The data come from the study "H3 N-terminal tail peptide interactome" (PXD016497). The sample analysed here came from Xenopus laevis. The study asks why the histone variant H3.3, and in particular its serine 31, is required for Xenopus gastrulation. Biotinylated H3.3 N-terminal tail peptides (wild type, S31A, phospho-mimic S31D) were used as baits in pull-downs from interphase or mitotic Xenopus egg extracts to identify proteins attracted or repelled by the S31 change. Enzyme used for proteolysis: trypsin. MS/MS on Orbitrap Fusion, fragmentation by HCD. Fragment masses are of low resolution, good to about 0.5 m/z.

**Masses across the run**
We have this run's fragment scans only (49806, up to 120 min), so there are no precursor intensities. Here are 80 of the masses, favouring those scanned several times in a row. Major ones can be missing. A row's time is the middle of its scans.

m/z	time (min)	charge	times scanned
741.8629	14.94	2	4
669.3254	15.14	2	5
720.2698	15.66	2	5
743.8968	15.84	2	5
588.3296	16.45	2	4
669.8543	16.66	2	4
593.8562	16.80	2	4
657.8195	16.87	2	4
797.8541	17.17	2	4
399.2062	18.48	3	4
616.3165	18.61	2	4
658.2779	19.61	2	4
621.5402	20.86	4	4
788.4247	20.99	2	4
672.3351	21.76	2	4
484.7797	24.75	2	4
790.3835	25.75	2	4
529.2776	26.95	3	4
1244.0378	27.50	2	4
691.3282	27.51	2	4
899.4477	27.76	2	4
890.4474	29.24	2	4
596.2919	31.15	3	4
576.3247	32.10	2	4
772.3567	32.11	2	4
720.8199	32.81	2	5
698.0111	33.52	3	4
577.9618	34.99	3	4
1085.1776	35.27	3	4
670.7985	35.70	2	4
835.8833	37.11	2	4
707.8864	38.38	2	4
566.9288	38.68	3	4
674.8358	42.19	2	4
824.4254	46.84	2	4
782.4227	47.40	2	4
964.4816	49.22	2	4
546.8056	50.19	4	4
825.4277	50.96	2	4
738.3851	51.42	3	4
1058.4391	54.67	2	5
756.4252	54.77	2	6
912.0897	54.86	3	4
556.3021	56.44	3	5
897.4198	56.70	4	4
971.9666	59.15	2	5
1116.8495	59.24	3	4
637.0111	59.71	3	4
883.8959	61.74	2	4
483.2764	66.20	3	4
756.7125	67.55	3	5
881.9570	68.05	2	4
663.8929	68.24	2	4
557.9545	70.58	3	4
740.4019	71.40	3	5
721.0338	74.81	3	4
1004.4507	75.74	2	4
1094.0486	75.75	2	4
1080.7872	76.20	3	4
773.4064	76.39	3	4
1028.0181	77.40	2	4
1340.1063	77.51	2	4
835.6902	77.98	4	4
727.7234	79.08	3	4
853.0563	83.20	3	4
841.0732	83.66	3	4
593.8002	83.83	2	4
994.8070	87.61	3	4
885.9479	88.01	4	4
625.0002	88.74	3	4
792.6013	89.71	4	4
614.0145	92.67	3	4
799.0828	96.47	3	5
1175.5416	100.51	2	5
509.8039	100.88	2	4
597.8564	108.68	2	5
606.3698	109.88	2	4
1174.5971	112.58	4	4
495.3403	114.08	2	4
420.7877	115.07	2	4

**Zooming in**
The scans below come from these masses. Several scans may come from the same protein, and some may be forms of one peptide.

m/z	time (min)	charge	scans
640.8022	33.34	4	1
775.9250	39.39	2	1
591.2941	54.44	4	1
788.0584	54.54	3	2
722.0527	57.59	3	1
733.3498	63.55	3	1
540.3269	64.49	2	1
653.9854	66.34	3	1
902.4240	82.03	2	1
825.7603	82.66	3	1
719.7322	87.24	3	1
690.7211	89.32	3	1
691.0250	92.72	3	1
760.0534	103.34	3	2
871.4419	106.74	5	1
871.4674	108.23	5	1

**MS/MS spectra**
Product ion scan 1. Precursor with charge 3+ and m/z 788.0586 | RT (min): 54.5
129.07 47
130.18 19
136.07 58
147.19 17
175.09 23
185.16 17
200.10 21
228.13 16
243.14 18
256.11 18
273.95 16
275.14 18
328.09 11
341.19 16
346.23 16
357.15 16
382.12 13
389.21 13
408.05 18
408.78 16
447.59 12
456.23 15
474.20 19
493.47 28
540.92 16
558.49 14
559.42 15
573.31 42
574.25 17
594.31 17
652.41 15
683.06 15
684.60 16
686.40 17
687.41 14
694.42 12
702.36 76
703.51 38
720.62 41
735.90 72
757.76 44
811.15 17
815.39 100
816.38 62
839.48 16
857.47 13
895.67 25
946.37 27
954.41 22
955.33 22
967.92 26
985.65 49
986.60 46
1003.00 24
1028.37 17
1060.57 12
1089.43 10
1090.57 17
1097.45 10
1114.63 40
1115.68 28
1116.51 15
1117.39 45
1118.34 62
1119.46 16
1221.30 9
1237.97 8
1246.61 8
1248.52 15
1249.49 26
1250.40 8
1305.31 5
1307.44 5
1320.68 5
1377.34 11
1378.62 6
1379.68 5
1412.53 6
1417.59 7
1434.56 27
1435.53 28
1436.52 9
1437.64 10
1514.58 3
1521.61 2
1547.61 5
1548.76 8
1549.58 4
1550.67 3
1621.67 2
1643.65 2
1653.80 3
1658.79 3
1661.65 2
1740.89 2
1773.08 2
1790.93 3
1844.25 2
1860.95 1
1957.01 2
Peptide call: GATELTHEDYMEGILEVQAKK
Probability: 99%
Source protein: 26S proteasome regulatory subunit 6A-A (psmc3-a, O42587) (or a close relative)
Assigned peaks: b2 = 129.07; immonium Y = 136.07; y1 = 147.19; y2 = 275.14; b4-H2O = 341.19; y3 = 346.23; y4-H2O = 456.23; y4 = 474.20; y9(2+) = 493.47; b10(2+) = 559.42; y5 = 573.31; y5+i = 574.25; y6 = 702.36; y6+i = 703.51; y7 = 815.39; y7+i = 816.38; b8 = 839.48; y15(2+) or b16(2+) = 895.67; y16(2+) = 946.37; b9 = 954.41; y9 = 985.65; y17(2+) = 1003.00; y10 = 1114.63; y10+i = 1115.68; b10 or y19(2+) = 1117.39; b11 = 1248.52; b13 = 1434.56; b13+i = 1435.53; b14 = 1547.61

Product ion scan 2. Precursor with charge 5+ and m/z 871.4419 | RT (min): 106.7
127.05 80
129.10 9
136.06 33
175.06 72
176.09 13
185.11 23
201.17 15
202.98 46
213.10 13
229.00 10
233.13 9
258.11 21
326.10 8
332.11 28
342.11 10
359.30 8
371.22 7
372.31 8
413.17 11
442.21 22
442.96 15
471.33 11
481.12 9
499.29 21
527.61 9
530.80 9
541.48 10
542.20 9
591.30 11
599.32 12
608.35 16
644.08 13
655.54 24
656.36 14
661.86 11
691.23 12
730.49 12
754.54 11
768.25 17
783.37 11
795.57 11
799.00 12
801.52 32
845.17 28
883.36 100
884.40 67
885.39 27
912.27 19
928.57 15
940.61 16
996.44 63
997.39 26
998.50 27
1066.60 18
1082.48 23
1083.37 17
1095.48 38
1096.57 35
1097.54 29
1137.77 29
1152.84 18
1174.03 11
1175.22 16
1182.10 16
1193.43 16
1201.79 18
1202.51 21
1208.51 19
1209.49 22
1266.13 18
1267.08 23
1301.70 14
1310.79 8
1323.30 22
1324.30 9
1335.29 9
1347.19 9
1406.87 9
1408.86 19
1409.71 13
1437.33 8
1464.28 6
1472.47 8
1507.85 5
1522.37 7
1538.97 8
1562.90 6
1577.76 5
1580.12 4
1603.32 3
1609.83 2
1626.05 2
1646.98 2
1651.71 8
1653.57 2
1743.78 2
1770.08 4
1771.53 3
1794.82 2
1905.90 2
Peptide call: AMEVDERPTEQYSDIGGLDKQIQELVEAIVLPMNHKEK
Probability: 90%
Source protein: 26S proteasome regulatory subunit 6A-A (psmc3-a, O42587) (or a close relative)
Assigned peaks: y1-H2O = 129.10; immonium Y = 136.06; a2 = 175.06; b2 = 202.98; y2-H2O = 258.11; b3 = 332.11; b4-H2O = 413.17; y7(2+) = 442.21; y13(2+) = 754.54; y7 = 883.36; y7+i = 884.40; y8 = 996.44; y8+i = 997.39; y9 = 1095.48; b21(2+) or y20(2+) = 1182.10; y10 = 1208.51; y22(2+) = 1267.08; b26-H2O(2+) = 1464.28; y13 = 1507.85; b14 = 1651.71

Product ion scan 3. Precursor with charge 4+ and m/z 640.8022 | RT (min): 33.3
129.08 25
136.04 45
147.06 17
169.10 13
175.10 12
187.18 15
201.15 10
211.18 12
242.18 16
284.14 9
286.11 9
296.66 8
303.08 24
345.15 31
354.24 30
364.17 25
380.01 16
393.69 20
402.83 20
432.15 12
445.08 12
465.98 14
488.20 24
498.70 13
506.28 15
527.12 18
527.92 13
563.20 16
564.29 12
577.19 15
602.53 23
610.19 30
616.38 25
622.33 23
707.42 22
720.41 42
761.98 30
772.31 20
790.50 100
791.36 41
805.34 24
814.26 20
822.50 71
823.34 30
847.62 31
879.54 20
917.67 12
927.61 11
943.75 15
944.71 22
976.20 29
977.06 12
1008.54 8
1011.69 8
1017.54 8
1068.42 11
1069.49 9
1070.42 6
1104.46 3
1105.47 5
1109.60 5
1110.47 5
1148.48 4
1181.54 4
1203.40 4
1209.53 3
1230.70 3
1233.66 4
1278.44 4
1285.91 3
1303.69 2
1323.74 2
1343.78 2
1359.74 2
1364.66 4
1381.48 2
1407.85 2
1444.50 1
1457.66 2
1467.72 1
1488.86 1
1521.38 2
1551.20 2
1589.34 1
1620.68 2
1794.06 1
Peptide call: SGSGLHAPPLGM(ox)TNRPNMYMEQR
Probability: 95%
Source protein: Eukaryotic translation initiation factor 4E nuclear import factor 1 S homeolog isoform X1 (eif4enif1.S, A0A8J1LRY4)
Assigned peaks: immonium Y = 136.04; y1 = 175.10; y2-NH3 = 286.11; y2 = 303.08; b8(2+) = 354.24; b9(2+) = 402.83; y3 = 432.15; b11(2+) = 488.20; y4 = 563.20; b7 = 610.19; b8 = 707.42; y11(2+) = 720.41; y13(2+) = 822.50; b18(2+) or b10 = 917.67; y15(2+) = 927.61; y16(2+) = 976.20; y17(2+) = 1011.69; y8 = 1068.42; y8+i = 1069.49

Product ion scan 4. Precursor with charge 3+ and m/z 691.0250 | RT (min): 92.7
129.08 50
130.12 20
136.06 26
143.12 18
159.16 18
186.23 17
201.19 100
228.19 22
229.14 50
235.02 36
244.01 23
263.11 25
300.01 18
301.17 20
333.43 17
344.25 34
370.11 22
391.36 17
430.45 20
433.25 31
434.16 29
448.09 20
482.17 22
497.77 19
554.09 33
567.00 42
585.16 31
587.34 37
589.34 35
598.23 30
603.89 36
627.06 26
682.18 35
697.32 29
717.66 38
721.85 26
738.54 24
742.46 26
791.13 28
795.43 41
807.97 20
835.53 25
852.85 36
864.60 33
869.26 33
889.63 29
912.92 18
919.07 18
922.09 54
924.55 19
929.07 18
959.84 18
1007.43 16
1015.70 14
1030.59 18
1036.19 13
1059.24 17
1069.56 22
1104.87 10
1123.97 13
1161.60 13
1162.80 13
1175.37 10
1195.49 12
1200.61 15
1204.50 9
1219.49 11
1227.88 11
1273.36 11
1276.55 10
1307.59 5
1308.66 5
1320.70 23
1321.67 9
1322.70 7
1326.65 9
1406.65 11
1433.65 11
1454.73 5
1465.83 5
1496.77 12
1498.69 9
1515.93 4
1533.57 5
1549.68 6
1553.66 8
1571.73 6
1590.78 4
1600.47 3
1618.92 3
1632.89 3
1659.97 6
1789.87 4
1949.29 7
Peptide call: DIDFFLTETEKQVTSGIK
Probability: 99%
Source protein: Interferon-induced very large GTPase 1 isoform X1 (LOC108703954, A0A8J0U687)
Assigned peaks: y1-H2O = 129.08; y3(2+) = 159.16; a2 = 201.19; b2 = 229.14; b3 = 344.25; y6-NH3 = 587.34; y13(2+) = 717.66; y14(2+) = 791.13; y15(2+) = 864.60; b15-H2O(2+) = 869.26; y16(2+) = 922.09; y12 = 1320.70; y12+i = 1321.67; y13 = 1433.65; b13-NH3 = 1549.68

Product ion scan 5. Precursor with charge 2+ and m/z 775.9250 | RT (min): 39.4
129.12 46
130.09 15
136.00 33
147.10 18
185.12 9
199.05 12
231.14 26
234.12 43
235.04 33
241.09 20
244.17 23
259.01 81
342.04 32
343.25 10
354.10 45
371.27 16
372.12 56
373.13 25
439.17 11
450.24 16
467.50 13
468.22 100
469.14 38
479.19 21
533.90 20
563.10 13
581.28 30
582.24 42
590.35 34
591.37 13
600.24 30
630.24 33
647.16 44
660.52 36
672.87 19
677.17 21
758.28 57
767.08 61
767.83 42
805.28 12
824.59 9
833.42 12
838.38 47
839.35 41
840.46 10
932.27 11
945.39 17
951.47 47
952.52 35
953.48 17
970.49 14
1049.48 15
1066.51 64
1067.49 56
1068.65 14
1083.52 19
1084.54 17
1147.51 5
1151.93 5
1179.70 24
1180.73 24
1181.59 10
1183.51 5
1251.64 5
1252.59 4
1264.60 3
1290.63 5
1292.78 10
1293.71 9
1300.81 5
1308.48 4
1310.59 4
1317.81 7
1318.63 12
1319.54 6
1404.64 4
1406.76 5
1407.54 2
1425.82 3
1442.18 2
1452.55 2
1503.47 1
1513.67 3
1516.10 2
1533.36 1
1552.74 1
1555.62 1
Peptide call: EELLDIKELPHSK
Probability: 99%
Source protein: Eukaryotic translation initiation factor 4E nuclear import factor 1 S homeolog isoform X1 (eif4enif1.S, A0A8J1LRY4)
Assigned peaks: y1-H2O = 129.12; y1 = 147.10; a2 = 231.14; y2 = 234.12; b2-H2O = 241.09; b2 = 259.01; b3-H2O = 354.10; y3 = 371.27; b3 = 372.12; y4-H2O = 450.24; y4 = 468.22; y4+i = 469.14; y9(2+) = 533.90; y5 = 581.28; b5-H2O = 582.24; y10(2+) = 590.35; b5 = 600.24; y11(2+) = 647.16; parent-H2O(2+) = 767.08; y7 = 838.38; y8 = 951.47; y8+i = 952.52; b8 = 970.49; y9-NH3 = 1049.48; y9 = 1066.51; b9 = 1083.52; y10 = 1179.70; y11 = 1292.78; y11+i = 1293.71; b11-NH3 = 1300.81; b11 = 1317.81; b12 = 1404.64

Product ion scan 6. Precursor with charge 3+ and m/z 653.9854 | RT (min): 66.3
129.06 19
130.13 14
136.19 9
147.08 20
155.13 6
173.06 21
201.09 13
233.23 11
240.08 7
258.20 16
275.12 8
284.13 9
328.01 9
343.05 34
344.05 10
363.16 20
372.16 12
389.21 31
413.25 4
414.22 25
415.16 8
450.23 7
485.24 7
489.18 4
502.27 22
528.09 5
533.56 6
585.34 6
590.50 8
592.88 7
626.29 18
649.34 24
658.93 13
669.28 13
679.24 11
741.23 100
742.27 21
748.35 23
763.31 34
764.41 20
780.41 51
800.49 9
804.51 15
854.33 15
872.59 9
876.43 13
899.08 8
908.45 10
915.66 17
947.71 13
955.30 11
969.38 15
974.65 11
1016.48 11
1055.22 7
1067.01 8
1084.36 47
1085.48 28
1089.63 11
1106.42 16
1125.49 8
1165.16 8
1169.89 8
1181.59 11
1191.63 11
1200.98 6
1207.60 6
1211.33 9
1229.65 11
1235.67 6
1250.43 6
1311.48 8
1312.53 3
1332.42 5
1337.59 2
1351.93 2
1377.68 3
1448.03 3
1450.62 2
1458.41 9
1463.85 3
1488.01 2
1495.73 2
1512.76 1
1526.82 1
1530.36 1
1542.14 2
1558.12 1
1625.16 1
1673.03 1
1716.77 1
Peptide call: RADAPDDLDDLNFLNQK
Probability: 99%
Source protein: Eukaryotic translation initiation factor 2 subunit 2 (eif2s2.L, Q6Q4H9)
Assigned peaks: a1 or y1-H2O = 129.06; y1 = 147.08; y2-NH3 = 258.20; y2 = 275.12; b3 = 343.05; y3-NH3 = 372.16; y3 = 389.21; b4 = 414.22; b4+i = 415.16; y4 = 502.27; b6 = 626.29; y5 = 649.34; y11-H2O(2+) = 658.93; b7 = 741.23; b7+i = 742.27; y6 = 763.31; y6+i = 764.41; y14-H2O(2+) = 800.49; b8 = 854.33; y7 = 876.43; b9 = 969.38; b10 = 1084.36; b10+i = 1085.48; y9 = 1106.42; b12 = 1311.48; b12+i = 1312.53

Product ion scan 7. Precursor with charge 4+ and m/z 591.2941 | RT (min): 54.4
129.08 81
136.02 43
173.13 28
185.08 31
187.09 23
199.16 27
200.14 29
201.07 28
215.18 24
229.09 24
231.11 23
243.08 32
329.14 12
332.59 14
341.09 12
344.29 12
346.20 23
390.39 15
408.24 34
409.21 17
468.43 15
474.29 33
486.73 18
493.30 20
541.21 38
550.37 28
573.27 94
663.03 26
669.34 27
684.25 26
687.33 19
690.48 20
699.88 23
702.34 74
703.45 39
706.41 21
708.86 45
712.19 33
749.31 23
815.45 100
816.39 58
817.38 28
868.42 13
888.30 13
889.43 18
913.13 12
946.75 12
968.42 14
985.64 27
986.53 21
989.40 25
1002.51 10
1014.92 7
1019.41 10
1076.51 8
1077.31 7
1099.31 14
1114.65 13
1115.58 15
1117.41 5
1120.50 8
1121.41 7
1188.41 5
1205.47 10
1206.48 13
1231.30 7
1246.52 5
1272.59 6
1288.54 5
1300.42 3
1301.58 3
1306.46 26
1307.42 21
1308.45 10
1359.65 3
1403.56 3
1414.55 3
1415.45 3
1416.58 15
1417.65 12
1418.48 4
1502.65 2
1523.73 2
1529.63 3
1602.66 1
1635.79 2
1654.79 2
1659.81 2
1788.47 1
Same neutral mass as scan 1, in a different charge state and at about the same time. The peaks in common include scan 1's y3, y4, y6, y7, y9, y9(2+), y10 and y17(2+).
Peptide call: GATELTHEDYMEGILEVQAKK
Probability: 99%
Source protein: 26S proteasome regulatory subunit 6A-A (psmc3-a, O42587) (or a close relative)
Assigned peaks: b2 = 129.08; immonium Y = 136.02; y3-NH3 = 329.14; b4-H2O = 341.09; y3 = 346.20; y7(2+) = 408.24; y4 = 474.29; y9(2+) = 493.30; b10-H2O(2+) = 550.37; b6 or y5 = 573.27; y6 = 702.34; y6+i = 703.45; b13-H2O(2+) = 708.86; y7 = 815.45; y7+i = 816.39; y9 = 985.64; y9+i = 986.53; y17(2+) = 1002.51; y10 = 1114.65; b10 = 1117.41; b12-H2O = 1359.65; b13-H2O = 1416.58; b13-H2O+i = 1417.65; y13 = 1523.73; b14-H2O = 1529.63

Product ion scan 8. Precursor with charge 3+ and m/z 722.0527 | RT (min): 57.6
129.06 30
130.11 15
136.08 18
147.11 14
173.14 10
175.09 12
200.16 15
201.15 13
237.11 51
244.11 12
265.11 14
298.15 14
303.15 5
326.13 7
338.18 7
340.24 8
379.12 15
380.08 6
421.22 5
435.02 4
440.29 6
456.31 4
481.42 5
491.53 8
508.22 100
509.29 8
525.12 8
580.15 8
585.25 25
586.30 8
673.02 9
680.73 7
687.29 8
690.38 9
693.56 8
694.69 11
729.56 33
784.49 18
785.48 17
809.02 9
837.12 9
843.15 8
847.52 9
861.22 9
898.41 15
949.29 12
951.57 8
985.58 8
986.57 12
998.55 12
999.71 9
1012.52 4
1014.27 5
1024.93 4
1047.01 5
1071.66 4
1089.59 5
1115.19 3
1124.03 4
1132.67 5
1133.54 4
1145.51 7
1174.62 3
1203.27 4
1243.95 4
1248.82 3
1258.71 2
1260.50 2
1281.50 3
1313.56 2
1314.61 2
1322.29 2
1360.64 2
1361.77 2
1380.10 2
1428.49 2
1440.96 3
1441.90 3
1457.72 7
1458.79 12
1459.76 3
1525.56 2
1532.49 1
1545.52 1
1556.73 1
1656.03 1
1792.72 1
Peptide call: TYNLSQPNNFSLSLPNKVK
Probability: 99%
Source protein: Protein transport protein sec16 (sec16a.S, A0A8J0TMI3)
Assigned peaks: y1-H2O = 129.06; immonium Y = 136.08; y1 = 147.11; a2 = 237.11; b2 = 265.11; b3 = 379.12; b9-H2O(2+) = 508.22; y5 = 585.25; y5+i = 586.30; b12(2+) or b6-NH3 = 690.38; y13(2+) = 729.56; y14-H2O(2+) = 784.49; y7 = 785.48; y15(2+) = 837.12; y8 = 898.41; y9 = 985.58; y10 = 1132.67; y10+i = 1133.54; y12 = 1360.64; y13 = 1457.72

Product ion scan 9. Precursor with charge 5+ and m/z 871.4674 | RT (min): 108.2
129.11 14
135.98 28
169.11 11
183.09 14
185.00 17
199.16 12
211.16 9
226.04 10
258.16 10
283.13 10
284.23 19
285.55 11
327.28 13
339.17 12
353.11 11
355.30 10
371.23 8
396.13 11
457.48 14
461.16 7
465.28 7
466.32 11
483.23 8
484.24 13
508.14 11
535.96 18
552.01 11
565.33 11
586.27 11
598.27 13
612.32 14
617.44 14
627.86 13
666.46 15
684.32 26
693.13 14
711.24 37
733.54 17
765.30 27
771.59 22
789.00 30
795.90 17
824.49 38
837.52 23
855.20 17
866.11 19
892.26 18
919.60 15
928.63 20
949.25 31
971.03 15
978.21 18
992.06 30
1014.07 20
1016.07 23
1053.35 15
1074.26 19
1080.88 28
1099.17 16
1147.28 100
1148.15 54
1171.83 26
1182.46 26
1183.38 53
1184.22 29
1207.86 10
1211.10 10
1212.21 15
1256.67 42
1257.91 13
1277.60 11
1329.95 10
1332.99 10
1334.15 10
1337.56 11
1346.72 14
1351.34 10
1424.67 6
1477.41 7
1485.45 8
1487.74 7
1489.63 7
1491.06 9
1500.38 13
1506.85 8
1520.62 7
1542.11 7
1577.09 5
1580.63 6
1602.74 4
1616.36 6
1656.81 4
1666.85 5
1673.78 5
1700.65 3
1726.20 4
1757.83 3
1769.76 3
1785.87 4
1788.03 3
Peptide call: LAGLEQVIPSLGQNSGNYFAPIQFEERADKVDILEILHK at M+1
Probability: 95%
Source protein: Eukaryotic translation initiation factor 4E nuclear import factor 1 S homeolog isoform X1 (eif4enif1.S, A0A8J1LRY4)
Assigned peaks: y1-H2O = 129.11; immonium Y = 135.98; b2 = 185.00; y3(2+) = 199.16; y2 = 284.23; a4 = 327.28; b4 = 355.30; b5-H2O = 466.32; b5 = 484.24; b6 = 612.32; b7 = 711.24; y19(3+) = 765.30; y20(3+) = 789.00; b8 = 824.49; y24(3+) = 949.25; y16(2+) or y25(3+) = 978.21; y19(2+) = 1147.28; y10 = 1207.86; y21(2+) = 1256.67; b25(2+) or y22(2+) = 1337.56; b28-H2O(2+) = 1506.85; y28(2+) = 1616.36

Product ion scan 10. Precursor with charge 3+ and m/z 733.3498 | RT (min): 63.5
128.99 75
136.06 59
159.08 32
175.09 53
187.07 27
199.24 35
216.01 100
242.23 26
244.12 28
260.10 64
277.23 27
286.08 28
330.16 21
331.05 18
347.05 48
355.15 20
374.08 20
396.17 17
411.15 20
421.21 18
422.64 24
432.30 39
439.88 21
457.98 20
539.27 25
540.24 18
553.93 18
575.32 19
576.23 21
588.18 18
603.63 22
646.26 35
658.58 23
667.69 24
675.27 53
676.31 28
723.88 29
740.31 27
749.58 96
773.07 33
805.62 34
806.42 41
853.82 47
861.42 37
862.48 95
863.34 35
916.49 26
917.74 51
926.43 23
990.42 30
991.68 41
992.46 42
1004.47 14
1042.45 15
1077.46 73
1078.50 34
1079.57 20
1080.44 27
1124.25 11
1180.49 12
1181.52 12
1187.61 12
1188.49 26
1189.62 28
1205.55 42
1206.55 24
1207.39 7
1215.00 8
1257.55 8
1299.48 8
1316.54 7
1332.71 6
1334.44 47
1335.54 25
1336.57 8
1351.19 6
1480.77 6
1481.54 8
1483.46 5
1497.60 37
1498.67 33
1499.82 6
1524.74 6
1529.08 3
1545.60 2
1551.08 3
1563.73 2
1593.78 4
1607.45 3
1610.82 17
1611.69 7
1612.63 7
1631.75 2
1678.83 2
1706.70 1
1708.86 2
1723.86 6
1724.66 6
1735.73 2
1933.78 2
Peptide call: TNMQLLYEQSEWGWKER
Probability: 99%
Source protein: N-alpha-acetyltransferase 40 (naa40, Q6NUH2)
Assigned peaks: immonium Y = 136.06; immonium W = 159.08; y1 = 175.09; b2 = 216.01; y2-H2O = 286.08; b3 = 347.05; y3 = 432.30; y8(2+) = 539.27; y13(3+) = 575.32; b5 = 588.18; y9(2+) = 603.63; y10(2+) = 667.69; y5 = 675.27; y5+i = 676.31; y11-H2O(2+) = 740.31; y11(2+) = 749.58; y12(2+) = 805.62; y6 = 861.42; y13(2+) = 862.48; y14(2+) = 926.43; y7 = 990.42; y15(2+) = 992.46; y8 = 1077.46; y8+i = 1078.50; y9-NH3 = 1188.49; y9 = 1205.55; y9+i = 1206.55; y10-H2O = 1316.54; y10 = 1334.44; y10+i = 1335.54; y11 = 1497.60; y11+i = 1498.67; y12 = 1610.82; y12+i = 1611.69; y13 = 1723.86; y13+i = 1724.66

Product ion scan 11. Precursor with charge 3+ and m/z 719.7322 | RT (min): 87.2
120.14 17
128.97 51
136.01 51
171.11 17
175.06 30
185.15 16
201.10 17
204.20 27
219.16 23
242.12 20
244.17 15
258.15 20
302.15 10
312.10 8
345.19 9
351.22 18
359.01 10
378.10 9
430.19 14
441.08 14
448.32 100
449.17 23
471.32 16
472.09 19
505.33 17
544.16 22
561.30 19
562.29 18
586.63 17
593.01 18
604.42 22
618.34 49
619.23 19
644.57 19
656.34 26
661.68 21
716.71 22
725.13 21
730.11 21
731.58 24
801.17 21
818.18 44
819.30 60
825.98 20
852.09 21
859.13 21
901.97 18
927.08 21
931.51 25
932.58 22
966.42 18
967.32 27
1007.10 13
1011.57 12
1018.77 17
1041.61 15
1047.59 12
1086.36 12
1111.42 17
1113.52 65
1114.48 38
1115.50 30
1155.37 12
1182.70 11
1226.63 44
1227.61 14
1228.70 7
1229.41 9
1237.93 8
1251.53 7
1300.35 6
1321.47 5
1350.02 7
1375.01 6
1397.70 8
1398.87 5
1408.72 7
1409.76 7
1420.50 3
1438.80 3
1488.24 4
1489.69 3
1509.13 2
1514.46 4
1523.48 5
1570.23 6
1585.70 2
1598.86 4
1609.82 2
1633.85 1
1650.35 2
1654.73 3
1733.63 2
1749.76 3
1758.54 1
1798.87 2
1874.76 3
Peptide call: KIPNDVTESEIISLGLPFGK
Probability: 99%
Source protein: a variant or close relative of Polypyrimidine tract-binding protein 1 (ptbp1.S, A0A8J0TSL9)
Assigned peaks: immonium F = 120.14; y1-H2O = 128.97; y2 = 204.20; b2 = 242.12; y3 = 351.22; y4-H2O = 430.19; y4 = 448.32; y4+i = 449.17; y5 = 561.30; y6 = 618.34; y6+i = 619.23; y7 = 731.58; y8 = 818.18; y9 = 931.51; b9-H2O = 966.42; b10 = 1113.52; b10+i = 1114.48; b11 = 1226.63; b11+i = 1227.61; b13-H2O = 1408.72; b13-H2O+i = 1409.76

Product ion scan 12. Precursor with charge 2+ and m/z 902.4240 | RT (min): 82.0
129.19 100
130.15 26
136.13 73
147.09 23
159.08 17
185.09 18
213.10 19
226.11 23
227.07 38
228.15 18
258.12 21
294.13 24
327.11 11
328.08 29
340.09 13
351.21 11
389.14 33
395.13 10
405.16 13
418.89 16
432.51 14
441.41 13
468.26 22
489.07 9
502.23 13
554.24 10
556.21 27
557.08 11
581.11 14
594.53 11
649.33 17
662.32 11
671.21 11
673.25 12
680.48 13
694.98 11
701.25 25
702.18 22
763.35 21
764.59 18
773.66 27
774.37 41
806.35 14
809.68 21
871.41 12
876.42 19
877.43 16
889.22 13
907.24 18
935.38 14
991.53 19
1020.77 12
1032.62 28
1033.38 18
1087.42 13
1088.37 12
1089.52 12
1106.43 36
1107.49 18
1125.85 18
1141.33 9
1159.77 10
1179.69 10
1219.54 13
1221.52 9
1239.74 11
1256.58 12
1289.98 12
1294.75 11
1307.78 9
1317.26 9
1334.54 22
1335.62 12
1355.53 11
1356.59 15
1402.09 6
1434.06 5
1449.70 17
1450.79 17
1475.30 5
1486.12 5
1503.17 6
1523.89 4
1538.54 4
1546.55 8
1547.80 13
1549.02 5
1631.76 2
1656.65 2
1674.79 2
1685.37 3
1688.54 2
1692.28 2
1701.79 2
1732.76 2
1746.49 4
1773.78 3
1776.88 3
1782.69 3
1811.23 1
Against scan 6, this peptide measures about 156.10 Da lighter. Recurring here: that scan's y1, y3, y4, y5, y6, y7 and y9.
Peptide call: ADAPDDLDDLNFLNQK
Probability: 99%
Source protein: Eukaryotic translation initiation factor 2 subunit 2 (eif2s2.L, Q6Q4H9)
Assigned peaks: y1-H2O or y2-H2O(2+) = 129.19; y1 = 147.09; a2 = 159.08; b3 or y2-NH3 = 258.12; a4 = 327.11; y3 = 389.14; y4 = 502.23; y5 = 649.33; y6 = 763.35; y13(2+) = 774.37; y7 = 876.42; y8 = 991.53; y9 = 1106.43; y9+i = 1107.49; y10 = 1219.54; y11 = 1334.54; y11+i = 1335.62; y12 = 1449.70; y12+i = 1450.79; y13 = 1546.55; y15 = 1732.76

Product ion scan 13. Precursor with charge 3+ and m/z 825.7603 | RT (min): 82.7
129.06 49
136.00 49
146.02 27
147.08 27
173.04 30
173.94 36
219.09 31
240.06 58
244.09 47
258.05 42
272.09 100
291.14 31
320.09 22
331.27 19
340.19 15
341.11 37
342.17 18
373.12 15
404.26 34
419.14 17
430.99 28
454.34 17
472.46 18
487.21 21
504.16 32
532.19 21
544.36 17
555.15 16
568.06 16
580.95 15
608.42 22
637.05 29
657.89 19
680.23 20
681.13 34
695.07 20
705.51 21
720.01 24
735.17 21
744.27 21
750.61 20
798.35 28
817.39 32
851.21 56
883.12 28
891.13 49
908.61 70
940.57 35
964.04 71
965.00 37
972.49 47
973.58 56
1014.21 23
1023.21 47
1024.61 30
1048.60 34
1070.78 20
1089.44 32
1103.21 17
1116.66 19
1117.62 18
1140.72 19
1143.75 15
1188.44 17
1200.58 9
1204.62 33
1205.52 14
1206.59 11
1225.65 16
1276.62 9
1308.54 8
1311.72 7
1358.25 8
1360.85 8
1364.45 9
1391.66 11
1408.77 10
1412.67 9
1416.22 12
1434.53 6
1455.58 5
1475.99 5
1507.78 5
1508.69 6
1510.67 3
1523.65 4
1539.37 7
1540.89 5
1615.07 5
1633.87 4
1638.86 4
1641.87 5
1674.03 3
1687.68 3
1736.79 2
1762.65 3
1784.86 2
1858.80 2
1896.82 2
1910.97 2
Peptide call: (ac)-MEQTQDGGNLSGVHHIILVLSGK
Probability: 99%
Source protein: Cytosolic Fe-S cluster assembly factor nubp2 (nubp2, Q6DEE4)
Assigned peaks: y1-H2O = 129.06; a1 or y3(2+) = 146.02; y1 = 147.08; b1 = 173.94; y3 = 291.14; y4 = 404.26; b3 = 430.99; b4 = 532.19; y11(2+) = 608.42; y12(2+) = 637.05; b13(2+) or y13(2+) = 680.23; b15(2+) = 817.39; y17(2+) = 851.21; y18(2+) = 908.61; y19(2+) = 972.49; y20-H2O(2+) = 1014.21; y20(2+) = 1023.21; y10 = 1116.66; b15 = 1633.87

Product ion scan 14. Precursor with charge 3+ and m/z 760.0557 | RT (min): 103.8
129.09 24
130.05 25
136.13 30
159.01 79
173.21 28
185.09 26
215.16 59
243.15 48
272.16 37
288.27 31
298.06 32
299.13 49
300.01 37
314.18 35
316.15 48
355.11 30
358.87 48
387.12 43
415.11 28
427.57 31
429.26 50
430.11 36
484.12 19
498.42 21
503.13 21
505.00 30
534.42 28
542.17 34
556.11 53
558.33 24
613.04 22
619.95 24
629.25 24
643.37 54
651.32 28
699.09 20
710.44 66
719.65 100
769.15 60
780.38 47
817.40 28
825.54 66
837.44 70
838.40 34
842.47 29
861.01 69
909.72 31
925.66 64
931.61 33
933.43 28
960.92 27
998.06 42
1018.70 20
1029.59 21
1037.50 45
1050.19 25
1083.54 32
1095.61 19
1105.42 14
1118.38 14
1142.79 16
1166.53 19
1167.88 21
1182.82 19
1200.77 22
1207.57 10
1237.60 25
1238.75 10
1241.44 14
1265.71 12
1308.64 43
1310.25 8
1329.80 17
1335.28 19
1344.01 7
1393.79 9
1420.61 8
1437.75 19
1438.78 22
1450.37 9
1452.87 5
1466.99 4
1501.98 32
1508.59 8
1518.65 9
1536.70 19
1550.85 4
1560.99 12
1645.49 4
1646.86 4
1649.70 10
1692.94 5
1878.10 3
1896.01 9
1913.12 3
Peptide call: LEWEALVEAAESLGHGSNLPR
Probability: 99%
Source protein: Multifunctional methyltransferase subunit TRM112-like protein (XELAEV_18024234mg, A0A974CZN9)
Assigned peaks: immonium W = 159.01; a2 = 215.16; b2 = 243.15; y2 = 272.16; b3 = 429.26; b4 = 558.33; b5 = 629.25; y6 = 643.37; y14(2+) = 719.65; y15(2+) = 769.15; y7 = 780.38; y16(2+) = 825.54; y8 = 837.44; y8+i = 838.40; y17(2+) = 861.01; y18(2+) = 925.66; y9-NH3 = 933.43; y19(2+) = 1018.70; y10 = 1037.50; y11 = 1166.53; y12 = 1237.60; y12+i = 1238.75; y13 = 1308.64; y14-NH3 = 1420.61; y14 = 1437.75; y15 = 1536.70; b16 = 1692.94

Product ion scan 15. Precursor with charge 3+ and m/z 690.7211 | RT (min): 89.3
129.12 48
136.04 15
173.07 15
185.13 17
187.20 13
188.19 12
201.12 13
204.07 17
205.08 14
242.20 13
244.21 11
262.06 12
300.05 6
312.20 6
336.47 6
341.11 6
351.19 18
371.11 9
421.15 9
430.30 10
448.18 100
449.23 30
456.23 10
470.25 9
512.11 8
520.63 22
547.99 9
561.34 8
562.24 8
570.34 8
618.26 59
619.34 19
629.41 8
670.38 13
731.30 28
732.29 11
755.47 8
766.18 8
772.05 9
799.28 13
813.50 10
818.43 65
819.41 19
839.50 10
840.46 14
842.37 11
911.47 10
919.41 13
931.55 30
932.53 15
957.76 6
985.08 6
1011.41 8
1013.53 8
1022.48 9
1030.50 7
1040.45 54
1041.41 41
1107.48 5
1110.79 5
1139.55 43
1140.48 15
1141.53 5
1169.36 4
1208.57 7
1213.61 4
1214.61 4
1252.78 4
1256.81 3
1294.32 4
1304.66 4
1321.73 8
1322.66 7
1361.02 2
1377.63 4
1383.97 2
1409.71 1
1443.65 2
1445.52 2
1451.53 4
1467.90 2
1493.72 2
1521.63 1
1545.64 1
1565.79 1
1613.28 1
Peptide call: KLPGDVTEAEVISLGLPFGK
Probability: 99%
Source protein: Polypyrimidine tract-binding protein 1 (ptbp1.S, A0A8J0TSL9)
Assigned peaks: y1-H2O = 129.12; y2 = 204.07; b2 = 242.20; y3 = 351.19; b8(2+) = 421.15; y4 = 448.18; y4+i = 449.23; b9(2+) = 456.23; b10(2+) = 520.63; y5 = 561.34; b11(2+) = 570.34; y6 = 618.26; y6+i = 619.34; b13(2+) = 670.38; y7 = 731.30; y7+i = 732.29; b15(2+) = 755.47; y8 = 818.43; y8+i = 819.41; b8 = 840.46; b9 = 911.47; y9 = 931.55; y9+i = 932.53; y10-NH3 = 1013.53; b10-H2O = 1022.48; y10 = 1030.50; b10 = 1040.45; b10+i = 1041.41; b11 = 1139.55; b11+i = 1140.48; y12-NH3 = 1213.61; y12-NH3+i = 1214.61; b12 = 1252.78

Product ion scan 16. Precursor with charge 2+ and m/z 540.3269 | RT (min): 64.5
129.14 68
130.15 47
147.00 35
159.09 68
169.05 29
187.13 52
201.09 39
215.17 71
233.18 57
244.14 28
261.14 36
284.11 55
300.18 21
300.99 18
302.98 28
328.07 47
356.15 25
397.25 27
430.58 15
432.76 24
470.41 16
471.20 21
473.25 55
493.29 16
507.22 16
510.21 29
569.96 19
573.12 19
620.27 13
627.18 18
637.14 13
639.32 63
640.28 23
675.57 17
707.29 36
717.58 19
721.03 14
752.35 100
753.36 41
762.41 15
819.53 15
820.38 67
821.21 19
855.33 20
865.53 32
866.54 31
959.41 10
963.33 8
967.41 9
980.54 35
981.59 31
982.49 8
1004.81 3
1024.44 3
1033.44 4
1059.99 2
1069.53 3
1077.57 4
Peptide call: VDILEILHK
Probability: 99%
Source protein: Eukaryotic translation initiation factor 4E nuclear import factor 1 S homeolog isoform X1 (eif4enif1.S, A0A8J1LRY4)
Assigned peaks: y1-H2O = 129.14; y1 = 147.00; a2 = 187.13; b2 = 215.17; y2 = 284.11; a3 = 300.18; b3 = 328.07; y3 = 397.25; y4-NH3 = 493.29; y4 = 510.21; y5 = 639.32; y5+i = 640.28; y6 = 752.35; y6+i = 753.36; y7 = 865.53; y8 = 980.54

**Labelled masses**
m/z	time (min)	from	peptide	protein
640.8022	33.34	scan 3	SGSGLHAPPLGM(ox)TNRPNMYMEQR	eif4enif1.S
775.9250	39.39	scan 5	EELLDIKELPHSK	eif4enif1.S
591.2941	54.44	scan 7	GATELTHEDYMEGILEVQAKK	psmc3-a (or a close relative)
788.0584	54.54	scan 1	GATELTHEDYMEGILEVQAKK	psmc3-a (or a close relative)
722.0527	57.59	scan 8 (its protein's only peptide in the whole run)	TYNLSQPNNFSLSLPNKVK	sec16a.S (rests on one peptide)
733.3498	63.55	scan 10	TNMQLLYEQSEWGWKER	naa40
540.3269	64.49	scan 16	VDILEILHK	eif4enif1.S
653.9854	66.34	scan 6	RADAPDDLDDLNFLNQK	eif2s2.L
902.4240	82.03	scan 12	ADAPDDLDDLNFLNQK	eif2s2.L
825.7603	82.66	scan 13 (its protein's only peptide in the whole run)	(ac)-MEQTQDGGNLSGVHHIILVLSGK	nubp2 (rests on one peptide)
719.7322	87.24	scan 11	KIPNDVTESEIISLGLPFGK	a variant or close relative of ptbp1.S
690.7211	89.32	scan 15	KLPGDVTEAEVISLGLPFGK	ptbp1.S
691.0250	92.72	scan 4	DIDFFLTETEKQVTSGIK	Interferon-induced very large GTPase 1 isoform X1 (A0A8J0U687)
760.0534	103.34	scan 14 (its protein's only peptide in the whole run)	LEWEALVEAAESLGHGSNLPR	Multifunctional methyltransferase subunit TRM112-like protein (A0A974CZN9) (rests on one peptide)
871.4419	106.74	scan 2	AMEVDERPTEQYSDIGGLDKQIQELVEAIVLPMNHKEK	psmc3-a (or a close relative)
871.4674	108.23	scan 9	LAGLEQVIPSLGQNSGNYFAPIQFEERADKVDILEILHK at M+1	eif4enif1.S

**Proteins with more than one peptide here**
- Scans 1, 2 and 7: 2 peptides of 26S proteasome regulatory subunit 6A-A (psmc3-a, O42587). These scans cover residues 158-195 and 395-415 of its 423 residues. Each could also come from a close relative.
- Scans 3, 5, 9 and 16: 4 peptides of Eukaryotic translation initiation factor 4E nuclear import factor 1 S homeolog isoform X1 (eif4enif1.S, A0A8J1LRY4). These scans cover residues 61-73, 390-428 and 920-942 of its 983 residues.
- Scans 6 and 12: 2 peptides of Eukaryotic translation initiation factor 2 subunit 2 (eif2s2.L, Q6Q4H9). These scans cover residues 65-81 of its 335 residues.
- Scans 11 and 15: 2 peptides of Polypyrimidine tract-binding protein 1 (ptbp1.S, A0A8J0TSL9) or of its close relatives.